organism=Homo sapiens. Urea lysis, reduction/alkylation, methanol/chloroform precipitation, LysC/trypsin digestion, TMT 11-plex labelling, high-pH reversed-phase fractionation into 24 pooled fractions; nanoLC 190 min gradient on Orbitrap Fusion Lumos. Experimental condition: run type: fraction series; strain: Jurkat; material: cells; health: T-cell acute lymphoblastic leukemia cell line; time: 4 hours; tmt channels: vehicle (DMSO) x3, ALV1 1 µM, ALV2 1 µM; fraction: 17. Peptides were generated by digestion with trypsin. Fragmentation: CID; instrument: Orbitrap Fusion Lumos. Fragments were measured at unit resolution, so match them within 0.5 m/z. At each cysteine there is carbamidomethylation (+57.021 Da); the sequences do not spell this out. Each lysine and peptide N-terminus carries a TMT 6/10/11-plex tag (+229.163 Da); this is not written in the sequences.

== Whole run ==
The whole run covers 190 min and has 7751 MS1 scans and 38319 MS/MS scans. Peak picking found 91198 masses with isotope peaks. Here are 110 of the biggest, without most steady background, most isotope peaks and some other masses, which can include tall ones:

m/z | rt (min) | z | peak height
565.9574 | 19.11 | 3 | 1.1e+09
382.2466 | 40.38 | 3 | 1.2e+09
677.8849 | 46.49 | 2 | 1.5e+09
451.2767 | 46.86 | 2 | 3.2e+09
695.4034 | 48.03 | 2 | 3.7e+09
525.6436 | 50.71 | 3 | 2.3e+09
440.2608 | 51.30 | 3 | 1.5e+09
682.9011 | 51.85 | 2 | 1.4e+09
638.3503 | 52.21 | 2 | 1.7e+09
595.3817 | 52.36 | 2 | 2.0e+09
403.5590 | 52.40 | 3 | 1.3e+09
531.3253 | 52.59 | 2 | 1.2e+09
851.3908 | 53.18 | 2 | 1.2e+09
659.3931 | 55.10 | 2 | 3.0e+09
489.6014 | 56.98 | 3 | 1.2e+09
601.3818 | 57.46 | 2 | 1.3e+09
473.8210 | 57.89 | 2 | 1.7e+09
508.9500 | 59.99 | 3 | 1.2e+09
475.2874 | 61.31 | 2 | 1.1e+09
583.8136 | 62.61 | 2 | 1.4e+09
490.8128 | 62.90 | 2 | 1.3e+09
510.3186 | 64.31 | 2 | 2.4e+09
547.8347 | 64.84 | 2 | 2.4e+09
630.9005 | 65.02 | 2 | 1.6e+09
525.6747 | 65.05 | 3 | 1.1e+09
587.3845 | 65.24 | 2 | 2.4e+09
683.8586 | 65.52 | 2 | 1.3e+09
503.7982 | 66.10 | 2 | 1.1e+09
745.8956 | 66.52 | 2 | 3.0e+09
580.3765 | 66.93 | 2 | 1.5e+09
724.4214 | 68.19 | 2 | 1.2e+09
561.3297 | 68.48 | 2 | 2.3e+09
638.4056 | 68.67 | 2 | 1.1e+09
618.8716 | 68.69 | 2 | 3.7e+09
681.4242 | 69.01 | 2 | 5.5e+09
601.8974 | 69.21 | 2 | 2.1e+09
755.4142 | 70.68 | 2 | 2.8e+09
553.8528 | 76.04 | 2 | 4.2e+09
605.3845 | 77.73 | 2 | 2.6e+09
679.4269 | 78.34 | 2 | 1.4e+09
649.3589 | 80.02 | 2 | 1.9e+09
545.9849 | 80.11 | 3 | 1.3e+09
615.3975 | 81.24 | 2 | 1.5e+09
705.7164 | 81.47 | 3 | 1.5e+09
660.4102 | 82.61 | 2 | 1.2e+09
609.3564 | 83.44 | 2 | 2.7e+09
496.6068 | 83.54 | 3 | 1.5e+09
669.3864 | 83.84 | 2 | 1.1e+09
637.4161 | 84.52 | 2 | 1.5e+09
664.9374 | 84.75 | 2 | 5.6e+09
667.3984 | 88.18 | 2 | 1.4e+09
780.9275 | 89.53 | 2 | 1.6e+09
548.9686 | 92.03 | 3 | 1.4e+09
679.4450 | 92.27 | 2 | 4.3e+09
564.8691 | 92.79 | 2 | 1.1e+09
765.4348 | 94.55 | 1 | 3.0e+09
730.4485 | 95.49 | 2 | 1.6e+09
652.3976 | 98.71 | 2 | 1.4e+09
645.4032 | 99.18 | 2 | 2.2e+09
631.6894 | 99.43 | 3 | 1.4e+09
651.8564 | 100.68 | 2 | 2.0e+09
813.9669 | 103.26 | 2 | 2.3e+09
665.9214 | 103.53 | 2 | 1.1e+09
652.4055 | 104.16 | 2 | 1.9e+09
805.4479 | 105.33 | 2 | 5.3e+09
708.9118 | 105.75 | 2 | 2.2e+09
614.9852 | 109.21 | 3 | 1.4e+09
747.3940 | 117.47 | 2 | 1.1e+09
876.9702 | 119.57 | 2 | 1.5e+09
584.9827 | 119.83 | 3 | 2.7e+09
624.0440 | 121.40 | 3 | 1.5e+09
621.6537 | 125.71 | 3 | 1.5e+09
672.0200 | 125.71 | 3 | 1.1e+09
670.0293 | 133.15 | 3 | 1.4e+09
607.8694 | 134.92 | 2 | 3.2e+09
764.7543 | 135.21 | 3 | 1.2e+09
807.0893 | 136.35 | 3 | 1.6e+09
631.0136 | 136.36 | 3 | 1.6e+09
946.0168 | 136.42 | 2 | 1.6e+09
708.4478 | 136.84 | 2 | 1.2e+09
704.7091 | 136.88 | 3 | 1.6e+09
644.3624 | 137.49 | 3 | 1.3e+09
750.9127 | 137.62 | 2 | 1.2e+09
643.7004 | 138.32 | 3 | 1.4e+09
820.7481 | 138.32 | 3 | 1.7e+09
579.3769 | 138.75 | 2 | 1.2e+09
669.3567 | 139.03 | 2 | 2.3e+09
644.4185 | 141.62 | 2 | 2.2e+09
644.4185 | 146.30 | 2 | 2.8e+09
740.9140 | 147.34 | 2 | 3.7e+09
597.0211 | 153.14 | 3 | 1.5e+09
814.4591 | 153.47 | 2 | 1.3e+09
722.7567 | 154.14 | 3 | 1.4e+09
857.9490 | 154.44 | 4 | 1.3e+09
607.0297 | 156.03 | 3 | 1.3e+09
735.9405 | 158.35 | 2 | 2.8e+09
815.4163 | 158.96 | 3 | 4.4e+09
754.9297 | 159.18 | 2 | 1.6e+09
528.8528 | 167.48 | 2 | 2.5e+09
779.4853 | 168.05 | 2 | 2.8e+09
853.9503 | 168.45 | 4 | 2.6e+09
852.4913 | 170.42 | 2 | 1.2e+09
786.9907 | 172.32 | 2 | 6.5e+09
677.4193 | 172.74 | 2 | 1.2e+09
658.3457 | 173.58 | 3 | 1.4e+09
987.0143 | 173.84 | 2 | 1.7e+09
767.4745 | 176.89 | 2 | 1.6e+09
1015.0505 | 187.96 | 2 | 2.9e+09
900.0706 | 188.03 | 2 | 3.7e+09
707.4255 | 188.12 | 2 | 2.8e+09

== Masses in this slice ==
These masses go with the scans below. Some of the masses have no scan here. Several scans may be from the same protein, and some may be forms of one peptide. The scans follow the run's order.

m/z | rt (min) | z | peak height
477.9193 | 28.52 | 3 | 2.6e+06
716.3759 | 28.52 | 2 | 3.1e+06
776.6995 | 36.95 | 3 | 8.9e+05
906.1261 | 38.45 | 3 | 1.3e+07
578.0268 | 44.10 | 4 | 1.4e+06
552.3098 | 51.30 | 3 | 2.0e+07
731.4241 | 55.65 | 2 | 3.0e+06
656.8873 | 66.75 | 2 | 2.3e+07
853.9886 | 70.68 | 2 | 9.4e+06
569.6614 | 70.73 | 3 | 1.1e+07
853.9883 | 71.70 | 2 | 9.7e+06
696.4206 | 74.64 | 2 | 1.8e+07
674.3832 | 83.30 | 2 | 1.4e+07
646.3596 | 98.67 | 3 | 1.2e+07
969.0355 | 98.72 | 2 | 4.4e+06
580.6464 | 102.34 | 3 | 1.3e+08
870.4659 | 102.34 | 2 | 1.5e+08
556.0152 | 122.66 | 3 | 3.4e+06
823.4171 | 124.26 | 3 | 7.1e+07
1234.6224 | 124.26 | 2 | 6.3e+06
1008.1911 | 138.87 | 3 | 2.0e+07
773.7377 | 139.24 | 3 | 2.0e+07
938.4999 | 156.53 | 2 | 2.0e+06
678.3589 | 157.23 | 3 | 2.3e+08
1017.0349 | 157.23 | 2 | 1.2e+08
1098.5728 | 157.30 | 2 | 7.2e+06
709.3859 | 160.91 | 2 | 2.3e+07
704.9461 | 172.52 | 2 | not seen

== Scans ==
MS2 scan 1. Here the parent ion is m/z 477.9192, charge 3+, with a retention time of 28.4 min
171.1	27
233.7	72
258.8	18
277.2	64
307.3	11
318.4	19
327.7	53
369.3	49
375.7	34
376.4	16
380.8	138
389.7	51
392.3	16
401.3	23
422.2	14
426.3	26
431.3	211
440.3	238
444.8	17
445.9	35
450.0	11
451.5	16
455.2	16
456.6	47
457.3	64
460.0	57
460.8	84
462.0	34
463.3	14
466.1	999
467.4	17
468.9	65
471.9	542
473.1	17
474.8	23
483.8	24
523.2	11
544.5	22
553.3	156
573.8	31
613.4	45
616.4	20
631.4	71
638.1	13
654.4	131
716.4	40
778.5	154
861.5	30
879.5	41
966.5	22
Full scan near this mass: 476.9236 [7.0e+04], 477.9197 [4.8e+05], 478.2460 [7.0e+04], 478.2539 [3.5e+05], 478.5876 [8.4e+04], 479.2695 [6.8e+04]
Ion assignments:
y(3) +PPR 369.3
y(4) +P 466.1
y(4)²⁺ 233.7
y(5) +S 553.3
y(5)²⁺ 277.2
y(6) +T 654.4
y(6)²⁺ 327.7
y(7)²⁺ +F 401.3
b(3) +ADQ 544.5
b(4) +S 631.4
b(5) +F 778.5
b(5)²⁺ 389.7
b(6) +T 879.5
b(6)²⁺ 440.3
b(7) +S 966.5
b(7)²⁺ 483.8
b(4)-H2O 613.4
b(5)-H2O²⁺ 380.8
b(6)-H2O 861.5
b(6)-H2O²⁺ 431.3
b(7)-H2O²⁺ 474.8
precursor-H2O³⁺ 471.9
Best match: ADQSFTSPPPR - high, 99%
Protein: Transcription initiation factor TFIID subunit 9B (TAF9B, Q9HBM6) (or a close relative)

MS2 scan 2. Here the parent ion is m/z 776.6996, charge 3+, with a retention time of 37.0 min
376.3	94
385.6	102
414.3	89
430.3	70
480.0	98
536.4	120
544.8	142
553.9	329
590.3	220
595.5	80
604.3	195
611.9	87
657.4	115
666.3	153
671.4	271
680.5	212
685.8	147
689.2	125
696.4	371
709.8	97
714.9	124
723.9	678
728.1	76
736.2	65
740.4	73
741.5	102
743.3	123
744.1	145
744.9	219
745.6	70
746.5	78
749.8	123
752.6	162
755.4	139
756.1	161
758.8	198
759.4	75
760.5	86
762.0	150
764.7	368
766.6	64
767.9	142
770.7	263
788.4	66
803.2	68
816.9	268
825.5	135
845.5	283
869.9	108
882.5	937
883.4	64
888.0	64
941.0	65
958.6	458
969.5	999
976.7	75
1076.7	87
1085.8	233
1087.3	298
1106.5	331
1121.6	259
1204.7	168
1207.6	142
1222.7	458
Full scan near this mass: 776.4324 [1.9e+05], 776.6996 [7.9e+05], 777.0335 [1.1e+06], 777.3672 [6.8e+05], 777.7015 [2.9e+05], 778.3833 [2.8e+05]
Ion assignments:
y(1) +K 376.3
y(2) +C 536.4
y(3) +C 696.4
y(4) +E 825.5
y(5) +G 882.5
y(6) +S 969.5
y(7) +H 1106.5
y(7)²⁺ 553.9
y(8) +T 1207.6
y(8)²⁺ 604.3
y(9)²⁺ +Y 685.8
y(13)²⁺ 869.9
b(2) +EA 430.3
b(3) +C 590.3
b(5) +PT 788.4
b(6) +G 845.5
b(7) +L 958.6
b(8) +Y 1121.6
b(9) +T 1222.7
b(9)²⁺ 611.9
b(10)²⁺ +H 680.5
b(11)²⁺ +S 723.9
b(12)²⁺ +G 752.6
b(13)²⁺ +E 816.9
y(8)-H2O²⁺ 595.5
y(14)-H2O²⁺ 941.0
b(9)-H2O 1204.7
b(10)-H2O²⁺ 671.4
b(11)-H2O²⁺ 714.9
b(14)-H2O²⁺ 888.0
y(5)+i 883.4
Best match: EACPTGLYTHSGECCK - high, 99%
Protein: Tumor necrosis factor receptor superfamily member 16 (NGFR, P08138)

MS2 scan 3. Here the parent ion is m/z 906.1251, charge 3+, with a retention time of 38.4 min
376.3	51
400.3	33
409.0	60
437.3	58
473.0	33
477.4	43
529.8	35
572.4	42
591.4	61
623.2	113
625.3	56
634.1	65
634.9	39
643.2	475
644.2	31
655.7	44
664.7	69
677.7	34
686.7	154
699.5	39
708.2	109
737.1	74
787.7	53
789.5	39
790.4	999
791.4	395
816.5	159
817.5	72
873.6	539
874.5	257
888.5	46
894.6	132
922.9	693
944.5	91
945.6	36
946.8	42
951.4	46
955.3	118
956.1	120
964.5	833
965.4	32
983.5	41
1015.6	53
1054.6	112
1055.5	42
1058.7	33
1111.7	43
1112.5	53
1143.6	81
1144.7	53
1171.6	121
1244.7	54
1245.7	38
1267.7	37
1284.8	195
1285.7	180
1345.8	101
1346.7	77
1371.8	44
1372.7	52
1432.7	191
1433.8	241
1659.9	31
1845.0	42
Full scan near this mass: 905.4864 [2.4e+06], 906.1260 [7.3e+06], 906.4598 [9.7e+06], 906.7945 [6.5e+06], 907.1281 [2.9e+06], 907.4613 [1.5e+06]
Ion assignments:
y(1) +K 376.3
y(2) +T 477.4
y(3) +N 591.4
y(5) +PQ 816.5
y(5)²⁺ 409.0
y(6) +G 873.6
y(6)²⁺ 437.3
y(7) +A 944.5
y(7)²⁺ 473.0
y(8) +N 1058.7
y(8)²⁺ 529.8
y(10) +PE 1284.8
y(10)²⁺ 643.2
y(11) +S 1371.8
y(11)²⁺ 686.7
y(12)²⁺ +T 737.1
y(13)²⁺ +T 787.7
y(16)²⁺ +PQQ 964.5
b(5) 790.4
b(7) +PQ 1015.6
b(8) +Q 1143.6
b(9) +T 1244.7
b(9)²⁺ 623.2
b(10) +T 1345.8
b(11) +S 1432.7
b(15)²⁺ 922.9
y(10)-NH3 1267.7
y(10)-H2O²⁺ 634.1
b(11)-H2O²⁺ 708.2
b(18)-H2O²⁺ 1054.6
b(19)-H2O²⁺ 1111.7
y(16)-H2O²⁺ or y(16)-NH3²⁺ 955.3
b(5)+i 791.4
y(5)+i 817.5
y(6)+i 874.5
y(7)+i 945.6
b(8)+i 1144.7
b(9)+i 1245.7
y(10)+i 1285.7
b(10)+i 1346.7
Best match: NEM(+15.99)GIPQQTTSPENAGPQNTK - high, 99%
Protein: Isoform 3 of Disks large-associated protein 5 (DLGAP5, Q15398-3) (or a close relative)

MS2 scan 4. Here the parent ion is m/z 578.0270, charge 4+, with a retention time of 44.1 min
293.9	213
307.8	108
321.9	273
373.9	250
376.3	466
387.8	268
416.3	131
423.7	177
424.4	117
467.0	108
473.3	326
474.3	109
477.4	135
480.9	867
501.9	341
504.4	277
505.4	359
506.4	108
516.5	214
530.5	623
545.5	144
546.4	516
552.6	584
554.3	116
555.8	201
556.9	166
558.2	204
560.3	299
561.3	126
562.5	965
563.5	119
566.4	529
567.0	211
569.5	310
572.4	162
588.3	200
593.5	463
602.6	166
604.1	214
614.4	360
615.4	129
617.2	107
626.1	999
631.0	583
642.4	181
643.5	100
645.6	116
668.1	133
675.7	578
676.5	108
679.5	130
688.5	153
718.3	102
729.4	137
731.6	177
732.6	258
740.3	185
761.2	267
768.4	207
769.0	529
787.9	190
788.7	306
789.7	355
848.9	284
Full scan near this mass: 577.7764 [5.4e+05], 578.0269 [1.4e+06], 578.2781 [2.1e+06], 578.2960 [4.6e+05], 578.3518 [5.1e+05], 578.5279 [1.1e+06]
Ion assignments:
y(1) +K 376.3
y(2) +E 505.4
y(3) +H 642.4
y(4) +F 789.7
y(8)²⁺ 552.6
y(9)²⁺ +F 626.1
y(10)²⁺ +V 675.7
y(11)²⁺ +E 740.3
y(12)²⁺ +G 768.4
y(13)³⁺ +C 566.4
b(2) +CS 477.4
b(3) +H 614.4
b(3)²⁺ 307.8
b(4)²⁺ +C 387.8
b(5)²⁺ +G 416.3
b(6)²⁺ +E 480.9
b(7)²⁺ +V 530.5
b(8)²⁺ +F 604.1
b(10)²⁺ +GA 668.1
b(11)²⁺ +E 732.6
b(12)²⁺ +G 761.2
y(2)+i 506.4
b(3)+i 615.4
y(3)+i 643.5
Best match: CSHCGEVFGAEGFHEK - high, 99%
Protein: Leupaxin (LPXN, O60711)

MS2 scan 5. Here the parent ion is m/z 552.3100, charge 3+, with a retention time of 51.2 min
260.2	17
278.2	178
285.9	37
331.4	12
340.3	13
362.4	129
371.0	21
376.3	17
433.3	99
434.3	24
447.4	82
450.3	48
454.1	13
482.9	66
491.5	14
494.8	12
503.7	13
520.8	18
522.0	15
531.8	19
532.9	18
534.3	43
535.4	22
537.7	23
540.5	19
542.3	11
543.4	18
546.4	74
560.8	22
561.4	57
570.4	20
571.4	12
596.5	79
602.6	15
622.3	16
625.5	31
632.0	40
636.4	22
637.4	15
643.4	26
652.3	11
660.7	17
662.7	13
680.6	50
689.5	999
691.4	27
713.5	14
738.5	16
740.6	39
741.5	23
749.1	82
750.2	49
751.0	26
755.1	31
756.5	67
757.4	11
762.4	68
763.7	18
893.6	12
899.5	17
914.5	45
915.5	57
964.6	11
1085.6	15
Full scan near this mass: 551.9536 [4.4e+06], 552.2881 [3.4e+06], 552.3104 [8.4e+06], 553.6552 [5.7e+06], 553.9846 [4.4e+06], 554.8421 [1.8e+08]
Ion assignments: none made
Best match: unidentified

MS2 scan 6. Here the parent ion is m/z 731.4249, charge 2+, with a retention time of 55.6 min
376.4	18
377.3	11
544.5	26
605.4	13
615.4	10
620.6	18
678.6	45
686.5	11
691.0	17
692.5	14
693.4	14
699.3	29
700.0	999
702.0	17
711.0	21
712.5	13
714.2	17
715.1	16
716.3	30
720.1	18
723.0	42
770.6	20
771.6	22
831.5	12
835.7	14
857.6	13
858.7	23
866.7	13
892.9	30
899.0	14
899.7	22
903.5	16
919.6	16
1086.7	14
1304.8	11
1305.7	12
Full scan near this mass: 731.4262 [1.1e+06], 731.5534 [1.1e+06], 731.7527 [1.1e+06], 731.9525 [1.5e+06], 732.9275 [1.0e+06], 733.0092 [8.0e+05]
Ion assignments:
y(5) 770.6
b(5)-H2O 771.6
a(6) 858.7
Best match: M(+15.99)VESPPSLK - fairly high, 90%
Protein: GDP-Man:Man(3)GlcNAc(2)-PP-Dol alpha-1,2-mannosyltransferase (ALG11, Q2TAA5)

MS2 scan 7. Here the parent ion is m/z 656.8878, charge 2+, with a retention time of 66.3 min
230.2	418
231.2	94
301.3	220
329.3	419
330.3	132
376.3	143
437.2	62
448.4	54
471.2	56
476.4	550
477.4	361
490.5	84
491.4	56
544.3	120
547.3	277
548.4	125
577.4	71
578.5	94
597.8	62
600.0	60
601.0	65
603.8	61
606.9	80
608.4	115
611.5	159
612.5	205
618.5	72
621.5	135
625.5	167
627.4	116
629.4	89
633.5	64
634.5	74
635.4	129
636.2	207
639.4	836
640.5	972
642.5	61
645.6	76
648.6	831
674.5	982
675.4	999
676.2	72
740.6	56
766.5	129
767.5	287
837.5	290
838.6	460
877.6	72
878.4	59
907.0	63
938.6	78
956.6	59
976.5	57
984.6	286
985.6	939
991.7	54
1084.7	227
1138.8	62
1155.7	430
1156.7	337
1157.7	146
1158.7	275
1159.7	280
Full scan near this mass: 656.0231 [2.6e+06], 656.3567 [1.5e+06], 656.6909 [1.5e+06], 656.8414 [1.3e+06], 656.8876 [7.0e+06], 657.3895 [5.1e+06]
Ion assignments:
y(1) +K 376.3
y(2) +N 490.5
y(3) +S 577.4
y(4) +P 674.5
y(5) +Y 837.5
y(6) +F 984.6
b(1) +V 329.3
b(2) +F 476.4
b(3) +Y 639.4
b(3)-H2O 621.5
a(1) 301.3
a(2) 448.4
a(3) 611.5
Best match: VFYPSNK - high, 99%
Protein: DNA polymerase epsilon subunit 2 (POLE2, P56282)

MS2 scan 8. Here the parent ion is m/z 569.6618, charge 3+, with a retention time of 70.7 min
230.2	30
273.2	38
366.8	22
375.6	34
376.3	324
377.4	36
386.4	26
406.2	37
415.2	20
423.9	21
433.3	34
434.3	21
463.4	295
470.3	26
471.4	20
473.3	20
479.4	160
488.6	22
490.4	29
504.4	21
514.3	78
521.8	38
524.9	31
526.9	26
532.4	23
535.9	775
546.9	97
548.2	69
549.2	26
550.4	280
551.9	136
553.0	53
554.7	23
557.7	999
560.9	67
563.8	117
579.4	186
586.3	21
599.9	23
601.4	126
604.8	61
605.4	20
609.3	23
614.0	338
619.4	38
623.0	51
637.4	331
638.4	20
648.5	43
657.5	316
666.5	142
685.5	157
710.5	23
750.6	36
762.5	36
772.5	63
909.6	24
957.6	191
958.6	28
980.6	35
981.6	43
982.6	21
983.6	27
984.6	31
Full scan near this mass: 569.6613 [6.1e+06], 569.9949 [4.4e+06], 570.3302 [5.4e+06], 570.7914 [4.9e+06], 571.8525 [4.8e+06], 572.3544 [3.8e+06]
Ion assignments:
y(1) +K 376.3
y(2) +S 463.4
y(3) +S 550.4
y(4) +S 637.4
y(5) +L 750.6
b(3) +LQD 586.3
b(4) +V 685.5
b(5) +S 772.5
b(7) +GQ 957.6
b(7)²⁺ 479.4
b(8)²⁺ +L 535.9
b(9)²⁺ +S 579.4
b(11)²⁺ +SS 666.5
y(3)-H2O 532.4
b(10)-H2O²⁺ 614.0
b(11)-H2O²⁺ or a(4) 657.5
precursor-H2O³⁺ 563.8
y(1)+i 377.4
y(4)+i 638.4
b(7)+i 958.6
Best match: LQDVSGQLSSSK - high, 99%
Protein: Bromodomain-containing protein 3 (BRD3, Q15059)

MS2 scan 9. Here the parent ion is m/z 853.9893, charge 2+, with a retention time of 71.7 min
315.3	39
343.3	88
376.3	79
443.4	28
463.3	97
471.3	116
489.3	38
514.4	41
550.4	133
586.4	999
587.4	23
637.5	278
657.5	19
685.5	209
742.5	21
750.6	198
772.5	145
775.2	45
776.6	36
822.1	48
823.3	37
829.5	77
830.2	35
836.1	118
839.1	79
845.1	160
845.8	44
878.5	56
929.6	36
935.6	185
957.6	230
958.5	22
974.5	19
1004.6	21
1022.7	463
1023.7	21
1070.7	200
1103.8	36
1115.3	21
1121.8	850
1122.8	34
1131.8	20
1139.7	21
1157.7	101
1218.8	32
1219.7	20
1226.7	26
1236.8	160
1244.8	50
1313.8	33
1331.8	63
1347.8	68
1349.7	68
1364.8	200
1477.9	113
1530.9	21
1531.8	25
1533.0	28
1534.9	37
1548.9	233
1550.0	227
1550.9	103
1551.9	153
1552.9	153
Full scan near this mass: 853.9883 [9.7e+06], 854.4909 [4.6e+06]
Same neutral mass as scan 8, in a different charge state. Recurring here: scan 8's b(4), b(5), b(7), y(1), y(2), y(3), y(4) and y(5).
Ion assignments:
y(1) +K 376.3
y(2) +S 463.3
y(3) +S 550.4
y(4) +S 637.5
y(5) +L 750.6
y(6) +Q 878.5
y(7) +G 935.6
y(8) +S 1022.7
y(9) +V 1121.8
y(10) +D 1236.8
y(11) +Q 1364.8
b(1) +L 343.3
b(2) +Q 471.3
b(3) +D 586.4
b(4) +V 685.5
b(5) +S 772.5
b(6) +G 829.5
b(7) +Q 957.6
b(8) +L 1070.7
b(9) +S 1157.7
b(10) +S 1244.8
b(11) +S 1331.8
y(8)-H2O 1004.6
y(9)-H2O 1103.8
y(10)-H2O 1218.8
y(11)-NH3 1347.8
b(9)-H2O 1139.7
b(10)-H2O 1226.7
b(11)-H2O 1313.8
a(1) 315.3
a(2) 443.4
a(4) 657.5
a(7) 929.6
precursor-H2O²⁺ 845.1
b(3)+i 587.4
b(7)+i 958.5
y(8)+i 1023.7
y(9)+i 1122.8
Best match: LQDVSGQLSSSK - high, 99%
Protein: Bromodomain-containing protein 3 (BRD3, Q15059)

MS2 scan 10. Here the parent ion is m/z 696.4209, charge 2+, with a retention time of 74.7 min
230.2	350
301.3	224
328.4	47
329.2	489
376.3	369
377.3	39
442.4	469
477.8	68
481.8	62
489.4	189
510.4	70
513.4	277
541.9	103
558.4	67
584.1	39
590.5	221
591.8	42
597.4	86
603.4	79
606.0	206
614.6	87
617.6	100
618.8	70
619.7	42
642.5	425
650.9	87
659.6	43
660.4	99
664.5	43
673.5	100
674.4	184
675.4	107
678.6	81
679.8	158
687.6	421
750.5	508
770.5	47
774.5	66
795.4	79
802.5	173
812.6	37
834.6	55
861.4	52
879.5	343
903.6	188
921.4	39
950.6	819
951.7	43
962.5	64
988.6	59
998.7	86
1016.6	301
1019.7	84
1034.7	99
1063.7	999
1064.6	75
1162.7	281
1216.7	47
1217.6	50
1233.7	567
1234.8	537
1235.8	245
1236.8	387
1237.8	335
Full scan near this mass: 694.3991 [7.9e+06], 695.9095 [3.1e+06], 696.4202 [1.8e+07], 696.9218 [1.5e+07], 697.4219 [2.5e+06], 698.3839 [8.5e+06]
Ion assignments:
y(1) +K 376.3
y(2) +L 489.4
y(3) +T 590.5
y(4) +C 750.5
y(5) +E 879.5
y(6) +A 950.6
y(7) +I 1063.7
b(1) +V 329.2
b(2) +I 442.4
b(3) +A 513.4
b(4) +E 642.5
b(5) +C 802.5
b(6) +T 903.6
b(7) +L 1016.6
b(7)-H2O 998.7
a(1) 301.3
a(5) 774.5
a(7) 988.6
precursor-H2O²⁺ 687.6
y(1)+i 377.3
y(6)+i 951.7
y(7)+i 1064.6
Best match: VIAECTLK - high, 99%
Protein: Transcription factor 7 (TCF7, P36402)

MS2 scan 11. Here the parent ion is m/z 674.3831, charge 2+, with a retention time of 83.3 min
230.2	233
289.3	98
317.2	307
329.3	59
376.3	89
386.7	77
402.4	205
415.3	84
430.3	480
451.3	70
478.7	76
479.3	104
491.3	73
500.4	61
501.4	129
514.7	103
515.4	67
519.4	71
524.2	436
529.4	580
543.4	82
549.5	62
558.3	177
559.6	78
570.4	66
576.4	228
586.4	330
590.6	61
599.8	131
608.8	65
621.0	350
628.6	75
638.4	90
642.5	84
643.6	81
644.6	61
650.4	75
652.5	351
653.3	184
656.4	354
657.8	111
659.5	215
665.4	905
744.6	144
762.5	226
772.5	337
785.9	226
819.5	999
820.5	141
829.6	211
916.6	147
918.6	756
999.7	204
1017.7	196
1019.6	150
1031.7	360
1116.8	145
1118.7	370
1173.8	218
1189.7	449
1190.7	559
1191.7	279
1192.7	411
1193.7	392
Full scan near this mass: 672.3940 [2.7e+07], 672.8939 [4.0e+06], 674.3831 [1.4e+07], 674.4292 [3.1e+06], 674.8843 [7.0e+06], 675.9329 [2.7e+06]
Ion assignments:
y(5) 519.4
y(6) +G 576.4
y(7) +W 762.5
y(8) +G 819.5
y(9) +V 918.6
y(10) +I 1031.7
b(1) +S 317.2
b(2) +I 430.3
b(3) +V 529.4
b(4) +G 586.4
b(5) +W 772.5
b(6) +G 829.6
b(7) +S 916.6
b(8) +T 1017.7
b(9) +V 1116.8
b(10) +G 1173.8
y(4)-NH3 415.3
y(6)-H2O 558.3
b(8)-H2O 999.7
a(1) 289.3
a(2) 402.4
a(3) 501.4
precursor-H2O²⁺ 665.4
y(8)+i 820.5
Best match: SIVGWGSTVGR - high, 99%
Protein: Mannose-1-phosphate guanylyltransferase regulatory subunit alpha (GMPPA, Q96IJ6)

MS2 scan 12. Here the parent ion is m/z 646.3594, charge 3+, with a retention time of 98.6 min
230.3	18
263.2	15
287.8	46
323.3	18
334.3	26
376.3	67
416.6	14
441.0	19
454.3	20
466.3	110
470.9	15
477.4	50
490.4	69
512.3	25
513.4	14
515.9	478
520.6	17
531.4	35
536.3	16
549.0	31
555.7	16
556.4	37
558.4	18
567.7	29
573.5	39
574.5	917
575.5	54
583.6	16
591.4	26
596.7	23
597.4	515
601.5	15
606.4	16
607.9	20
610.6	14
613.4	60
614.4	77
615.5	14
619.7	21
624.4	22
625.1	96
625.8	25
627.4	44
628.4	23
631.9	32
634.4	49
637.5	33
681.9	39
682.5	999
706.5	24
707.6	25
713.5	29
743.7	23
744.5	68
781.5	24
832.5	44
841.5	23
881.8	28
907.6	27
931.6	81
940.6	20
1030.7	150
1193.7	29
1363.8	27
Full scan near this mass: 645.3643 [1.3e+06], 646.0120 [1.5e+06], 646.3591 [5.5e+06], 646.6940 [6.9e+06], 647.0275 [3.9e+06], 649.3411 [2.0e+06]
Ion assignments:
y(1) +K 376.3
y(2) +T 477.4
y(3) +P 574.5
y(3)²⁺ 287.8
y(5) +VA 744.5
y(6) +Y 907.6
y(6)²⁺ 454.3
b(6) 832.5
b(7) +V 931.6
b(7)²⁺ 466.3
b(8) +V 1030.7
b(8)²⁺ 515.9
b(9) +Y 1193.7
b(9)²⁺ 597.4
b(11) +VA 1363.8
b(11)²⁺ 682.5
y(3)-H2O 556.4
y(4)-H2O 627.4
y(3)+i 575.5
y(4)-H2O+i 628.4
Best match: ESDDGVVVYVAPTK - high, 99%
Protein: Probable ATP-dependent RNA helicase DDX60 (DDX60, Q8IY21)

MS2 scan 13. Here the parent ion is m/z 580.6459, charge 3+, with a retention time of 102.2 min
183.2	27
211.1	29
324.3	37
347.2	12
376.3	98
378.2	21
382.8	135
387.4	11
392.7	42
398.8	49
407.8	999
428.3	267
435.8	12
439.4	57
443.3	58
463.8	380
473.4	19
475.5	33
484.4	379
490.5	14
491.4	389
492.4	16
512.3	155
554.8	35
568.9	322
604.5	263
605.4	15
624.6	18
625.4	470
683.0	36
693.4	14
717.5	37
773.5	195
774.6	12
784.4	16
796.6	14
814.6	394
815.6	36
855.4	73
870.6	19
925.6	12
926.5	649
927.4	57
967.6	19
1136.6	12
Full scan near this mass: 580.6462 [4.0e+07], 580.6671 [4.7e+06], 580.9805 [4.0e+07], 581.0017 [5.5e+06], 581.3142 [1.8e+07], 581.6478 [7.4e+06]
Ion assignments:
y(1) +K 376.3
y(2) +D 491.4
y(3) +L 604.5
y(4) +I 717.5
y(5) +P 814.6
y(5)²⁺ 407.8
b(4) 784.4
b(4)²⁺ 392.7
b(5) +A 855.4
b(5)²⁺ 428.3
b(6) +A 926.5
b(6)²⁺ 463.8
b(7)²⁺ +P 512.3
b(8) +I 1136.6
b(8)²⁺ 568.9
b(9)²⁺ +L 625.4
b(10)²⁺ +D 683.0
y(5)-H2O²⁺ 398.8
y(2)+i 492.4
y(3)+i 605.4
y(5)+i 815.6
b(6)+i 927.4
Best match: CAYCAAPILDK - high, 99%
Protein: Leupaxin (LPXN, O60711)

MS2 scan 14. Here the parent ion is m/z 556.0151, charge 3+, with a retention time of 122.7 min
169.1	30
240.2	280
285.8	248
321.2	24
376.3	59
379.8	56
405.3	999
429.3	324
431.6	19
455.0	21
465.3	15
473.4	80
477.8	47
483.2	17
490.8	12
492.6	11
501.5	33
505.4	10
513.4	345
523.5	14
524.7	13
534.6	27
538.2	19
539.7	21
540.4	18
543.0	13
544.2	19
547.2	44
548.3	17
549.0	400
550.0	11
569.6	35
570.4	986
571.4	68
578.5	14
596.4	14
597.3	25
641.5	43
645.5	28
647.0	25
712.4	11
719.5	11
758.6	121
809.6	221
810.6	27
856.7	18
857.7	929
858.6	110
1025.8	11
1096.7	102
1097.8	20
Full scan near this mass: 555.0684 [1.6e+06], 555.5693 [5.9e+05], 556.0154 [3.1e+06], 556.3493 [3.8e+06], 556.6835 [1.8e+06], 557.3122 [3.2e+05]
Ion assignments:
y(1) +K 376.3
y(2) +P 473.4
y(3) +P 570.4
y(3)²⁺ 285.8
y(4) +A 641.5
y(4)²⁺ 321.2
y(6) +PA 809.6
y(6)²⁺ 405.3
y(7)²⁺ +V 455.0
b(3) +SLA 501.5
b(5) +SG 645.5
b(6) +L 758.6
b(6)²⁺ 379.8
b(7) +V 857.7
b(7)²⁺ 429.3
b(8)²⁺ +P 477.8
b(9)²⁺ +A 513.4
b(10) +A 1096.7
b(10)²⁺ 549.0
b(11)²⁺ +P 597.3
y(3)+i 571.4
y(6)+i 810.6
b(7)+i 858.6
b(10)+i 1097.8
Best match: SLASGLVPAAPPK - high, 99%
Protein: Microtubule-associated protein 4 (MAP4, P27816)

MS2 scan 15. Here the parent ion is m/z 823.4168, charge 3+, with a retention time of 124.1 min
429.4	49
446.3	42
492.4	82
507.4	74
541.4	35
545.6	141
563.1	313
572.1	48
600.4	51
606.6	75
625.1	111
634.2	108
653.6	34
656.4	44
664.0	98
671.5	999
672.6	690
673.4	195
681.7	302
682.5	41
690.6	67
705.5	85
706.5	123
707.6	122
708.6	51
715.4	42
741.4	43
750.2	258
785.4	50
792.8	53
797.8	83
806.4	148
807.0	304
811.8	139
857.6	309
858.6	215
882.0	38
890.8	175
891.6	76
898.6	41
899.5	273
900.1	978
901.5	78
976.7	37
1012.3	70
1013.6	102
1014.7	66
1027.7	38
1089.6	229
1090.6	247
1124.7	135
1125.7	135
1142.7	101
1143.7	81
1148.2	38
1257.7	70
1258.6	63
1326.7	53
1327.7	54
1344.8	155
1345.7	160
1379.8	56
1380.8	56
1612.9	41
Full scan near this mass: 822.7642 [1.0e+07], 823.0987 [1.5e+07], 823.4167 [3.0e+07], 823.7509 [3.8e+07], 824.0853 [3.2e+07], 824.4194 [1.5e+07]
Ion assignments:
y(4) 446.3
y(7) +PGA 671.5
y(8) +W 857.6
y(10) +GL 1027.7
y(11) +P 1124.7
y(11)²⁺ 563.1
y(12)²⁺ +S 606.6
b(3) +NQQ 600.4
b(4) +D 715.4
b(7) +GQL 1013.6
b(8) +E 1142.7
b(9) +D 1257.7
b(10) +S 1344.8
b(12)²⁺ +PG 750.2
b(13)²⁺ +L 806.4
b(14)²⁺ +W 899.5
b(16)²⁺ +PG 976.7
b(17)²⁺ +A 1012.3
b(8)-NH3 1125.7
b(10)-NH3 1327.7
b(14)-H2O²⁺ 890.8
y(13)²⁺ or b(10)-H2O²⁺ 664.0
y(8)+i 858.6
b(7)+i 1014.7
b(8)+i 1143.7
b(9)+i 1258.6
b(10)+i 1345.7
Best match: NQQDGQLEDSPGLWPGAGTIR - high, 99%
Protein: Mannose-1-phosphate guanylyltransferase regulatory subunit alpha (GMPPA, Q96IJ6)

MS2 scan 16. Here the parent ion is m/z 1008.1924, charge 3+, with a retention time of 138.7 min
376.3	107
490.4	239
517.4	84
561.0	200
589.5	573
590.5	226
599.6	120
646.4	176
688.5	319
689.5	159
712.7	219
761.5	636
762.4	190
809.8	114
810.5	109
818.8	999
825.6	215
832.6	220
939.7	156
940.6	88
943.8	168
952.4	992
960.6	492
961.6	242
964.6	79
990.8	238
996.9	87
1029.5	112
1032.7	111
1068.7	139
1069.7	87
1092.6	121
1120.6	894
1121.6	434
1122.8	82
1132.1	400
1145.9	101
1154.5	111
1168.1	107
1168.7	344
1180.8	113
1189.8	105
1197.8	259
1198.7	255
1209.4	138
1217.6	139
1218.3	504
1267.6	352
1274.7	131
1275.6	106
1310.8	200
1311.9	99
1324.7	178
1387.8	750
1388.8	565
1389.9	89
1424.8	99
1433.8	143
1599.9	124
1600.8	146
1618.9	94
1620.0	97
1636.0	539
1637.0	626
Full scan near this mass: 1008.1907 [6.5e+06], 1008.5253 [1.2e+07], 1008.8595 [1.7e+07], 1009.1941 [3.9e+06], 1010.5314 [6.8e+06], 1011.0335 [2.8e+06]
Ion assignments:
y(2) +NK 490.4
y(3) +V 589.5
y(4) +V 688.5
y(5) +H 825.6
y(6) +N 939.7
y(7) +E 1068.7
y(8) +E 1197.8
y(8)²⁺ 599.6
y(9) +I 1310.8
y(10)²⁺ +L 712.7
y(12) +PD 1636.0
y(12)²⁺ 818.8
y(15)²⁺ +PGL 952.4
b(3) +SSI 517.4
b(4) +E 646.4
b(5) +D 761.5
b(6) +A 832.6
b(7) +Q 960.6
b(8) +C 1120.6
b(8)²⁺ 561.0
b(10) +PG 1274.7
b(11) +L 1387.8
b(13) +PD 1599.9
b(19)²⁺ 1168.1
b(21)²⁺ +VV 1267.6
y(12)-NH3 1618.9
a(8) 1092.6
y(1) or a(2) 376.3
b(9) or b(20)²⁺ 1217.6
y(3)+i 590.5
y(4)+i 689.5
b(5)+i 762.4
y(6)+i 940.6
b(7)+i 961.6
y(7)+i 1069.7
b(8)+i 1121.6
b(10)+i 1275.6
y(9)+i 1311.9
b(11)+i 1388.8
b(13)+i 1600.8
y(12)-NH3+i 1620.0
y(12)+i 1637.0
Best match: SSIEDAQCPGLPDLIEENHVVNK - high, 99%
Protein: Isoform 3 of Disks large-associated protein 5 (DLGAP5, Q15398-3) (or a close relative)

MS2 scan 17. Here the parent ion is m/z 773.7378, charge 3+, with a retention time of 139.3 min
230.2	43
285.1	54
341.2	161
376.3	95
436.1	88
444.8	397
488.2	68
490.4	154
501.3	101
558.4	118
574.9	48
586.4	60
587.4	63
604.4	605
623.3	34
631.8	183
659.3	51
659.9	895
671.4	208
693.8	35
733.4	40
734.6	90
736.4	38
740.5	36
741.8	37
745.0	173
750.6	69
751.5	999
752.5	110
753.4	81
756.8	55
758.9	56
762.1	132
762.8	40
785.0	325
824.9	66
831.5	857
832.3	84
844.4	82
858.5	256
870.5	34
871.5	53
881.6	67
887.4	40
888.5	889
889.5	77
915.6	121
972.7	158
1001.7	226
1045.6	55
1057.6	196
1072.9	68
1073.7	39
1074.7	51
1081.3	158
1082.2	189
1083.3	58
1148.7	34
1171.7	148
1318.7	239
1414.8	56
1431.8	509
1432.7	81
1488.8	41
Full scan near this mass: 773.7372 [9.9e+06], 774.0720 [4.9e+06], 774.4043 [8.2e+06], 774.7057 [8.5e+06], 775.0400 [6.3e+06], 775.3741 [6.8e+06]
Ion assignments:
y(1) +K 376.3
y(2) +N 490.4
y(3) +N 604.4
y(4) +F 751.5
y(5) +H 888.5
y(5)²⁺ 444.8
y(6) +I 1001.7
y(6)²⁺ 501.3
y(7) +F 1148.7
y(7)²⁺ 574.9
y(8)²⁺ +N 631.8
y(10) +PE 1488.8
y(10)²⁺ 745.0
y(11)²⁺ +C 824.9
y(12)²⁺ +L 881.6
b(3) +AQE 558.4
b(4) +L 671.4
b(5) +C 831.5
b(7) +PE 1057.6
b(8) +N 1171.7
b(9) +F 1318.7
b(9)²⁺ 659.9
b(10) +I 1431.8
b(11)²⁺ +H 785.0
b(12)²⁺ +F 858.5
b(13)²⁺ +N 915.6
b(14)²⁺ +N 972.7
y(3)-NH3 587.4
y(4)-H2O 733.4
y(4)-NH3 734.6
y(5)-H2O 870.5
y(5)-NH3 871.5
b(10)-NH3 1414.8
y(4)+i 752.5
b(5)+i 832.3
y(5)+i 889.5
b(10)+i 1432.7
Best match: AQELCPENFIHFNNK - high, 99%
Protein: Probable ATP-dependent RNA helicase DDX60 (DDX60, Q8IY21)

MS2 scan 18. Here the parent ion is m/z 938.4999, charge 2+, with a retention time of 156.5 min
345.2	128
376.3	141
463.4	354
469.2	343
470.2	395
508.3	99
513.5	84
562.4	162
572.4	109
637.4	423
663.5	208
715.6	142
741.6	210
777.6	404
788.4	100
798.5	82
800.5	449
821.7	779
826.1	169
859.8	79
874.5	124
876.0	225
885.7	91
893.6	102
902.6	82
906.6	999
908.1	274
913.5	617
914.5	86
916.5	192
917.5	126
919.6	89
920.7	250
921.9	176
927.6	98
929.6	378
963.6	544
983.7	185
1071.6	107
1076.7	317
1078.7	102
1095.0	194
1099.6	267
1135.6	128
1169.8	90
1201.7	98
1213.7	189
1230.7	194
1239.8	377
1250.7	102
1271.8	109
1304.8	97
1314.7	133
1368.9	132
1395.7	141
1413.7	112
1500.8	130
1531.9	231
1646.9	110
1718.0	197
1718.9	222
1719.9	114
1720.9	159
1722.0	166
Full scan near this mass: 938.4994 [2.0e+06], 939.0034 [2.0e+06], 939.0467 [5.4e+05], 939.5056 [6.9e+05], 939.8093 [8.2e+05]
Ion assignments:
y(1) +K 376.3
y(2) +S 463.4
y(3) +V 562.4
y(4) +T 663.5
y(5) +N 777.6
y(6) +W 963.6
y(7) +L 1076.7
y(8) +Y 1239.8
y(9) +E 1368.9
y(10) +Y 1531.9
b(1) +D 345.2
b(2) +Y 508.3
b(3) +E 637.4
b(4) +Y 800.5
b(5) +L 913.5
b(6) +W 1099.6
b(7) +N 1213.7
b(8) +T 1314.7
b(9) +V 1413.7
b(10) +S 1500.8
b(9)-H2O 1395.7
a(6) 1071.6
precursor-H2O²⁺ 929.6
b(5)+i 914.5
Best match: DYEYLWNTVSK - high, 99%
Protein: Probable ATP-dependent RNA helicase DDX60 (DDX60, Q8IY21)

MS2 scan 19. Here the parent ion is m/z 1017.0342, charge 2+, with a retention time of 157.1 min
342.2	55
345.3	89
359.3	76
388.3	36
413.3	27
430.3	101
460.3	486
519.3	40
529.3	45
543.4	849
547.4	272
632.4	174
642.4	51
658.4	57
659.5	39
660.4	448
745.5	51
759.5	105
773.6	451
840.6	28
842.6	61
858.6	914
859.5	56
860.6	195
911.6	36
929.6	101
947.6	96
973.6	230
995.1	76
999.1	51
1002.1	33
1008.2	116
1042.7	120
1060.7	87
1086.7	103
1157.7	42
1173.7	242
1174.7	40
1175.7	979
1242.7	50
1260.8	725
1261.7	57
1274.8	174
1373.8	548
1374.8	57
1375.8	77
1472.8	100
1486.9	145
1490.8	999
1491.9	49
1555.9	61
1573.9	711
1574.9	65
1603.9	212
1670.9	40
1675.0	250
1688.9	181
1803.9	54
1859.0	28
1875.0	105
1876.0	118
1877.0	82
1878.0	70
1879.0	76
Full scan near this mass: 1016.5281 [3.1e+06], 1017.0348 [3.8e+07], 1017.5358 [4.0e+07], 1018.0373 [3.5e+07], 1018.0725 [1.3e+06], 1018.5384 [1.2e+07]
Ion assignments:
y(3) +PSR 359.3
y(4) +A 430.3
y(5) +I 543.4
y(6) +D 658.4
y(7) +T 759.5
y(8) +V 858.6
y(9) +D 973.6
y(10) +L 1086.7
y(11) +S 1173.7
y(12) +S 1260.8
y(13) +I 1373.8
y(14) +I 1486.9
y(15) +S 1573.9
y(16) +D 1688.9
b(1) +D 345.3
b(2) +D 460.3
b(3) +S 547.4
b(4) +I 660.4
b(5) +I 773.6
b(6) +S 860.6
b(7) +S 947.6
b(8) +L 1060.7
b(9) +D 1175.7
b(10) +V 1274.8
b(11) +T 1375.8
b(12) +D 1490.8
b(13) +I 1603.9
b(14) +A 1675.0
b(16) +PS 1859.0
y(3)-NH3 342.2
y(4)-NH3 413.3
y(8)-H2O 840.6
y(12)-H2O 1242.7
y(15)-H2O 1555.9
y(16)-H2O 1670.9
b(3)-H2O 529.3
b(4)-H2O 642.4
b(6)-H2O 842.6
b(7)-H2O 929.6
b(8)-H2O 1042.7
b(9)-H2O 1157.7
b(12)-H2O 1472.8
a(3) 519.3
a(4) 632.4
a(5) 745.5
precursor-H2O²⁺ 1008.2
y(8)+i 859.5
y(11)+i 1174.7
y(12)+i 1261.7
y(13)+i 1374.8
b(12)+i 1491.9
y(15)+i 1574.9
Best match: DDSIISSLDVTDIAPSR - high, 99%
Protein: DNA repair protein XRCC4 (XRCC4, Q13426)

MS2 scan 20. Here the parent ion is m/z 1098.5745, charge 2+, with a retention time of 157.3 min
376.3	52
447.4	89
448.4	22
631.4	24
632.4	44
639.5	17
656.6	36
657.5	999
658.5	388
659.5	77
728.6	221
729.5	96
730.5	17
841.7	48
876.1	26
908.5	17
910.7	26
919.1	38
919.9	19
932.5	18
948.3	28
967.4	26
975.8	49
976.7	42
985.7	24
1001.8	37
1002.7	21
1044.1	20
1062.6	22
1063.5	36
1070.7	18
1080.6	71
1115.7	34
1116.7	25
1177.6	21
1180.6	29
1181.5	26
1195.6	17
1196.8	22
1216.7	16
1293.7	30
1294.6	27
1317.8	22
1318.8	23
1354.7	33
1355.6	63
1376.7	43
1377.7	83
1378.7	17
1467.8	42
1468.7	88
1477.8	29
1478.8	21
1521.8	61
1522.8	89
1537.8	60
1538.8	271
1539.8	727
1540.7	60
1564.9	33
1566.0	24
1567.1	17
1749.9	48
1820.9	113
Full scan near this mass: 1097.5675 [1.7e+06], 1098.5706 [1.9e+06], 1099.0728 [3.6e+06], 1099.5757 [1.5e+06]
Ion assignments: none made
Best match: not identified

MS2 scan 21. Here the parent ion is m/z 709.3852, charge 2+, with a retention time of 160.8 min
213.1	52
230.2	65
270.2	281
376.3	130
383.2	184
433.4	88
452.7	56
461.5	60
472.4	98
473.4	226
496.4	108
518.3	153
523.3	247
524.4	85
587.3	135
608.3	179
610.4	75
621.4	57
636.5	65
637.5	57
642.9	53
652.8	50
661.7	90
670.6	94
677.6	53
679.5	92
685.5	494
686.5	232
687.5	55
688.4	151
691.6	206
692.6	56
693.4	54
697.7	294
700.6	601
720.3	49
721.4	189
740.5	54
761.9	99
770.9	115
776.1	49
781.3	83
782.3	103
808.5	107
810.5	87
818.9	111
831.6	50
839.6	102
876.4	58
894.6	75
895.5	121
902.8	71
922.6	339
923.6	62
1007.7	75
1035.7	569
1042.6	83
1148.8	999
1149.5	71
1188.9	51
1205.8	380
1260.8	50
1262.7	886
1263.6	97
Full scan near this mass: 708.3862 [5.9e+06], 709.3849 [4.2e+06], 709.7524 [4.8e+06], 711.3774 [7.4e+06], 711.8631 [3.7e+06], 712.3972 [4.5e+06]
Ion assignments:
y(2) +GH 213.1
y(3) +G 270.2
y(4) +L 383.2
y(5) +L 496.4
y(6) +N 610.4
y(8) +LS 810.5
b(3) +SSG 461.5
b(4) +F 608.3
b(5) +L 721.4
b(6) +S 808.5
b(7) +N 922.6
b(8) +L 1035.7
b(9) +L 1148.8
b(10) +G 1205.8
b(11) +G 1262.7
y(7)-H2O 679.5
b(10)-NH3 1188.9
a(2) 376.3
a(3) 433.4
a(7) 894.6
a(8) 1007.7
precursor-H2O²⁺ 700.6
b(7)+i 923.6
b(11)+i 1263.6
Best match: SSGFLSNLLGGH - high, 99%
Protein: Reticulophagy regulator 1 (RETREG1, Q9H6L5)

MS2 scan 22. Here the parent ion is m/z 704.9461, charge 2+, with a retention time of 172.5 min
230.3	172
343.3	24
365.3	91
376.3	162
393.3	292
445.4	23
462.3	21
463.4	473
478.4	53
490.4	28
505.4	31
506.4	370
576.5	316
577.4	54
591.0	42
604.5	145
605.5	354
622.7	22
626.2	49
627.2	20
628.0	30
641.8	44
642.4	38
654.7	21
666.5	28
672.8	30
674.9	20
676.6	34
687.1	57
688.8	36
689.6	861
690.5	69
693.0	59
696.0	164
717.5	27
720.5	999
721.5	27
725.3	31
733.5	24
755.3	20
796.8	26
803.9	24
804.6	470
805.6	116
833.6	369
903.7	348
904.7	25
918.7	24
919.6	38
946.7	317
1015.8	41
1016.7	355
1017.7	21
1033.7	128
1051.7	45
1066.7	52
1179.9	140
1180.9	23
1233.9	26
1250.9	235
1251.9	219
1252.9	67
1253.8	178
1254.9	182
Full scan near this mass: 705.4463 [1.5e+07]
Ion assignments:
y(1) +K 376.3
y(2) +S 463.4
y(3) +I 576.5
y(4) +L 689.6
y(5) +D 804.6
y(6) +V 903.7
y(7) +L 1016.7
b(1) +Y 393.3
b(2) +L 506.4
b(3) +V 605.5
b(4) +D 720.5
b(5) +L 833.6
b(6) +I 946.7
b(7) +S 1033.7
y(2)-H2O 445.4
b(7)-H2O 1015.8
a(1) 365.3
a(2) 478.4
a(6) 918.7
precursor-H2O²⁺ 696.0
y(4)+i 690.5
b(4)+i 721.5
y(5)+i 805.6
y(6)+i 904.7
y(7)+i 1017.7
Best match: YLVDLISK - high, 99%
Protein: Probable ATP-dependent RNA helicase DDX60 (DDX60, Q8IY21)

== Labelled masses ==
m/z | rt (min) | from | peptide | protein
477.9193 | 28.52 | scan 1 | ADQSFTSPPPR | TAF9B (or a close relative)
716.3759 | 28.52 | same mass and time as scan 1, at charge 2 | ADQSFTSPPPR | TAF9B (or a close relative)
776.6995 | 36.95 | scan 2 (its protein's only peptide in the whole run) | EACPTGLYTHSGECCK | NGFR (rests on one peptide)
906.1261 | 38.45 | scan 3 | NEM(+15.99)GIPQQTTSPENAGPQNTK | DLGAP5 (or a close relative)
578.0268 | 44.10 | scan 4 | CSHCGEVFGAEGFHEK | LPXN
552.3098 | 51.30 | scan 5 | unassigned | -
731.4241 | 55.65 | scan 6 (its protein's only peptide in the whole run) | M(+15.99)VESPPSLK | ALG11 (rests on one peptide)
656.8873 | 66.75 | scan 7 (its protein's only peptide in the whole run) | VFYPSNK | POLE2 (rests on one peptide)
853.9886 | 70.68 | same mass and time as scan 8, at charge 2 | LQDVSGQLSSSK | BRD3
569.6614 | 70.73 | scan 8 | LQDVSGQLSSSK | BRD3
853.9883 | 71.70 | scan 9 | LQDVSGQLSSSK | BRD3
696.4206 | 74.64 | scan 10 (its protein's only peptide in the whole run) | VIAECTLK | TCF7 (rests on one peptide)
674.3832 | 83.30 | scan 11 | SIVGWGSTVGR | GMPPA
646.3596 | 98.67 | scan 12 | ESDDGVVVYVAPTK | DDX60
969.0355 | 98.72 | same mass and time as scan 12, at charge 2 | ESDDGVVVYVAPTK | DDX60
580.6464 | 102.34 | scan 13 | CAYCAAPILDK | LPXN
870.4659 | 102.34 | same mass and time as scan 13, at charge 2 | CAYCAAPILDK | LPXN
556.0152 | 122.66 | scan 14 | SLASGLVPAAPPK | MAP4
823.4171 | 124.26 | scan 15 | NQQDGQLEDSPGLWPGAGTIR | GMPPA
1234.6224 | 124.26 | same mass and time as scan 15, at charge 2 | NQQDGQLEDSPGLWPGAGTIR | GMPPA
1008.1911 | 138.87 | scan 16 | SSIEDAQCPGLPDLIEENHVVNK | DLGAP5 (or a close relative)
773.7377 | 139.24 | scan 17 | AQELCPENFIHFNNK | DDX60
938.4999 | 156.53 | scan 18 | DYEYLWNTVSK | DDX60
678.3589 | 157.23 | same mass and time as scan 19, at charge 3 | DDSIISSLDVTDIAPSR | XRCC4
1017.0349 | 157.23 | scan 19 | DDSIISSLDVTDIAPSR | XRCC4
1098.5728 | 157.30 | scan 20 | unassigned | -
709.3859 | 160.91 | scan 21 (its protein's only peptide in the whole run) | SSGFLSNLLGGH | RETREG1 (rests on one peptide)
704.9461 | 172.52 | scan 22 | YLVDLISK | DDX60

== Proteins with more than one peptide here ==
- Scans 3 and 16: 2 peptides of Isoform 3 of Disks large-associated protein 5 (DLGAP5, Q15398-3). These scans cover residues 652-672 and 689-711 of its 842 residues. Each could also come from a close relative.
- Scans 4 and 13: 2 peptides of Leupaxin (LPXN, O60711). These scans cover residues 211-221 and 237-252 of its 386 residues.
- Scans 11 and 15: 2 peptides of Mannose-1-phosphate guanylyltransferase regulatory subunit alpha (GMPPA, Q96IJ6). These scans cover residues 201-221 and 339-349 of its 420 residues.
- Scans 12, 17, 18 and 22: 4 peptides of Probable ATP-dependent RNA helicase DDX60 (DDX60, Q8IY21). These scans cover residues 71-78, 407-417, 805-818 and 1047-1061 of its 1712 residues.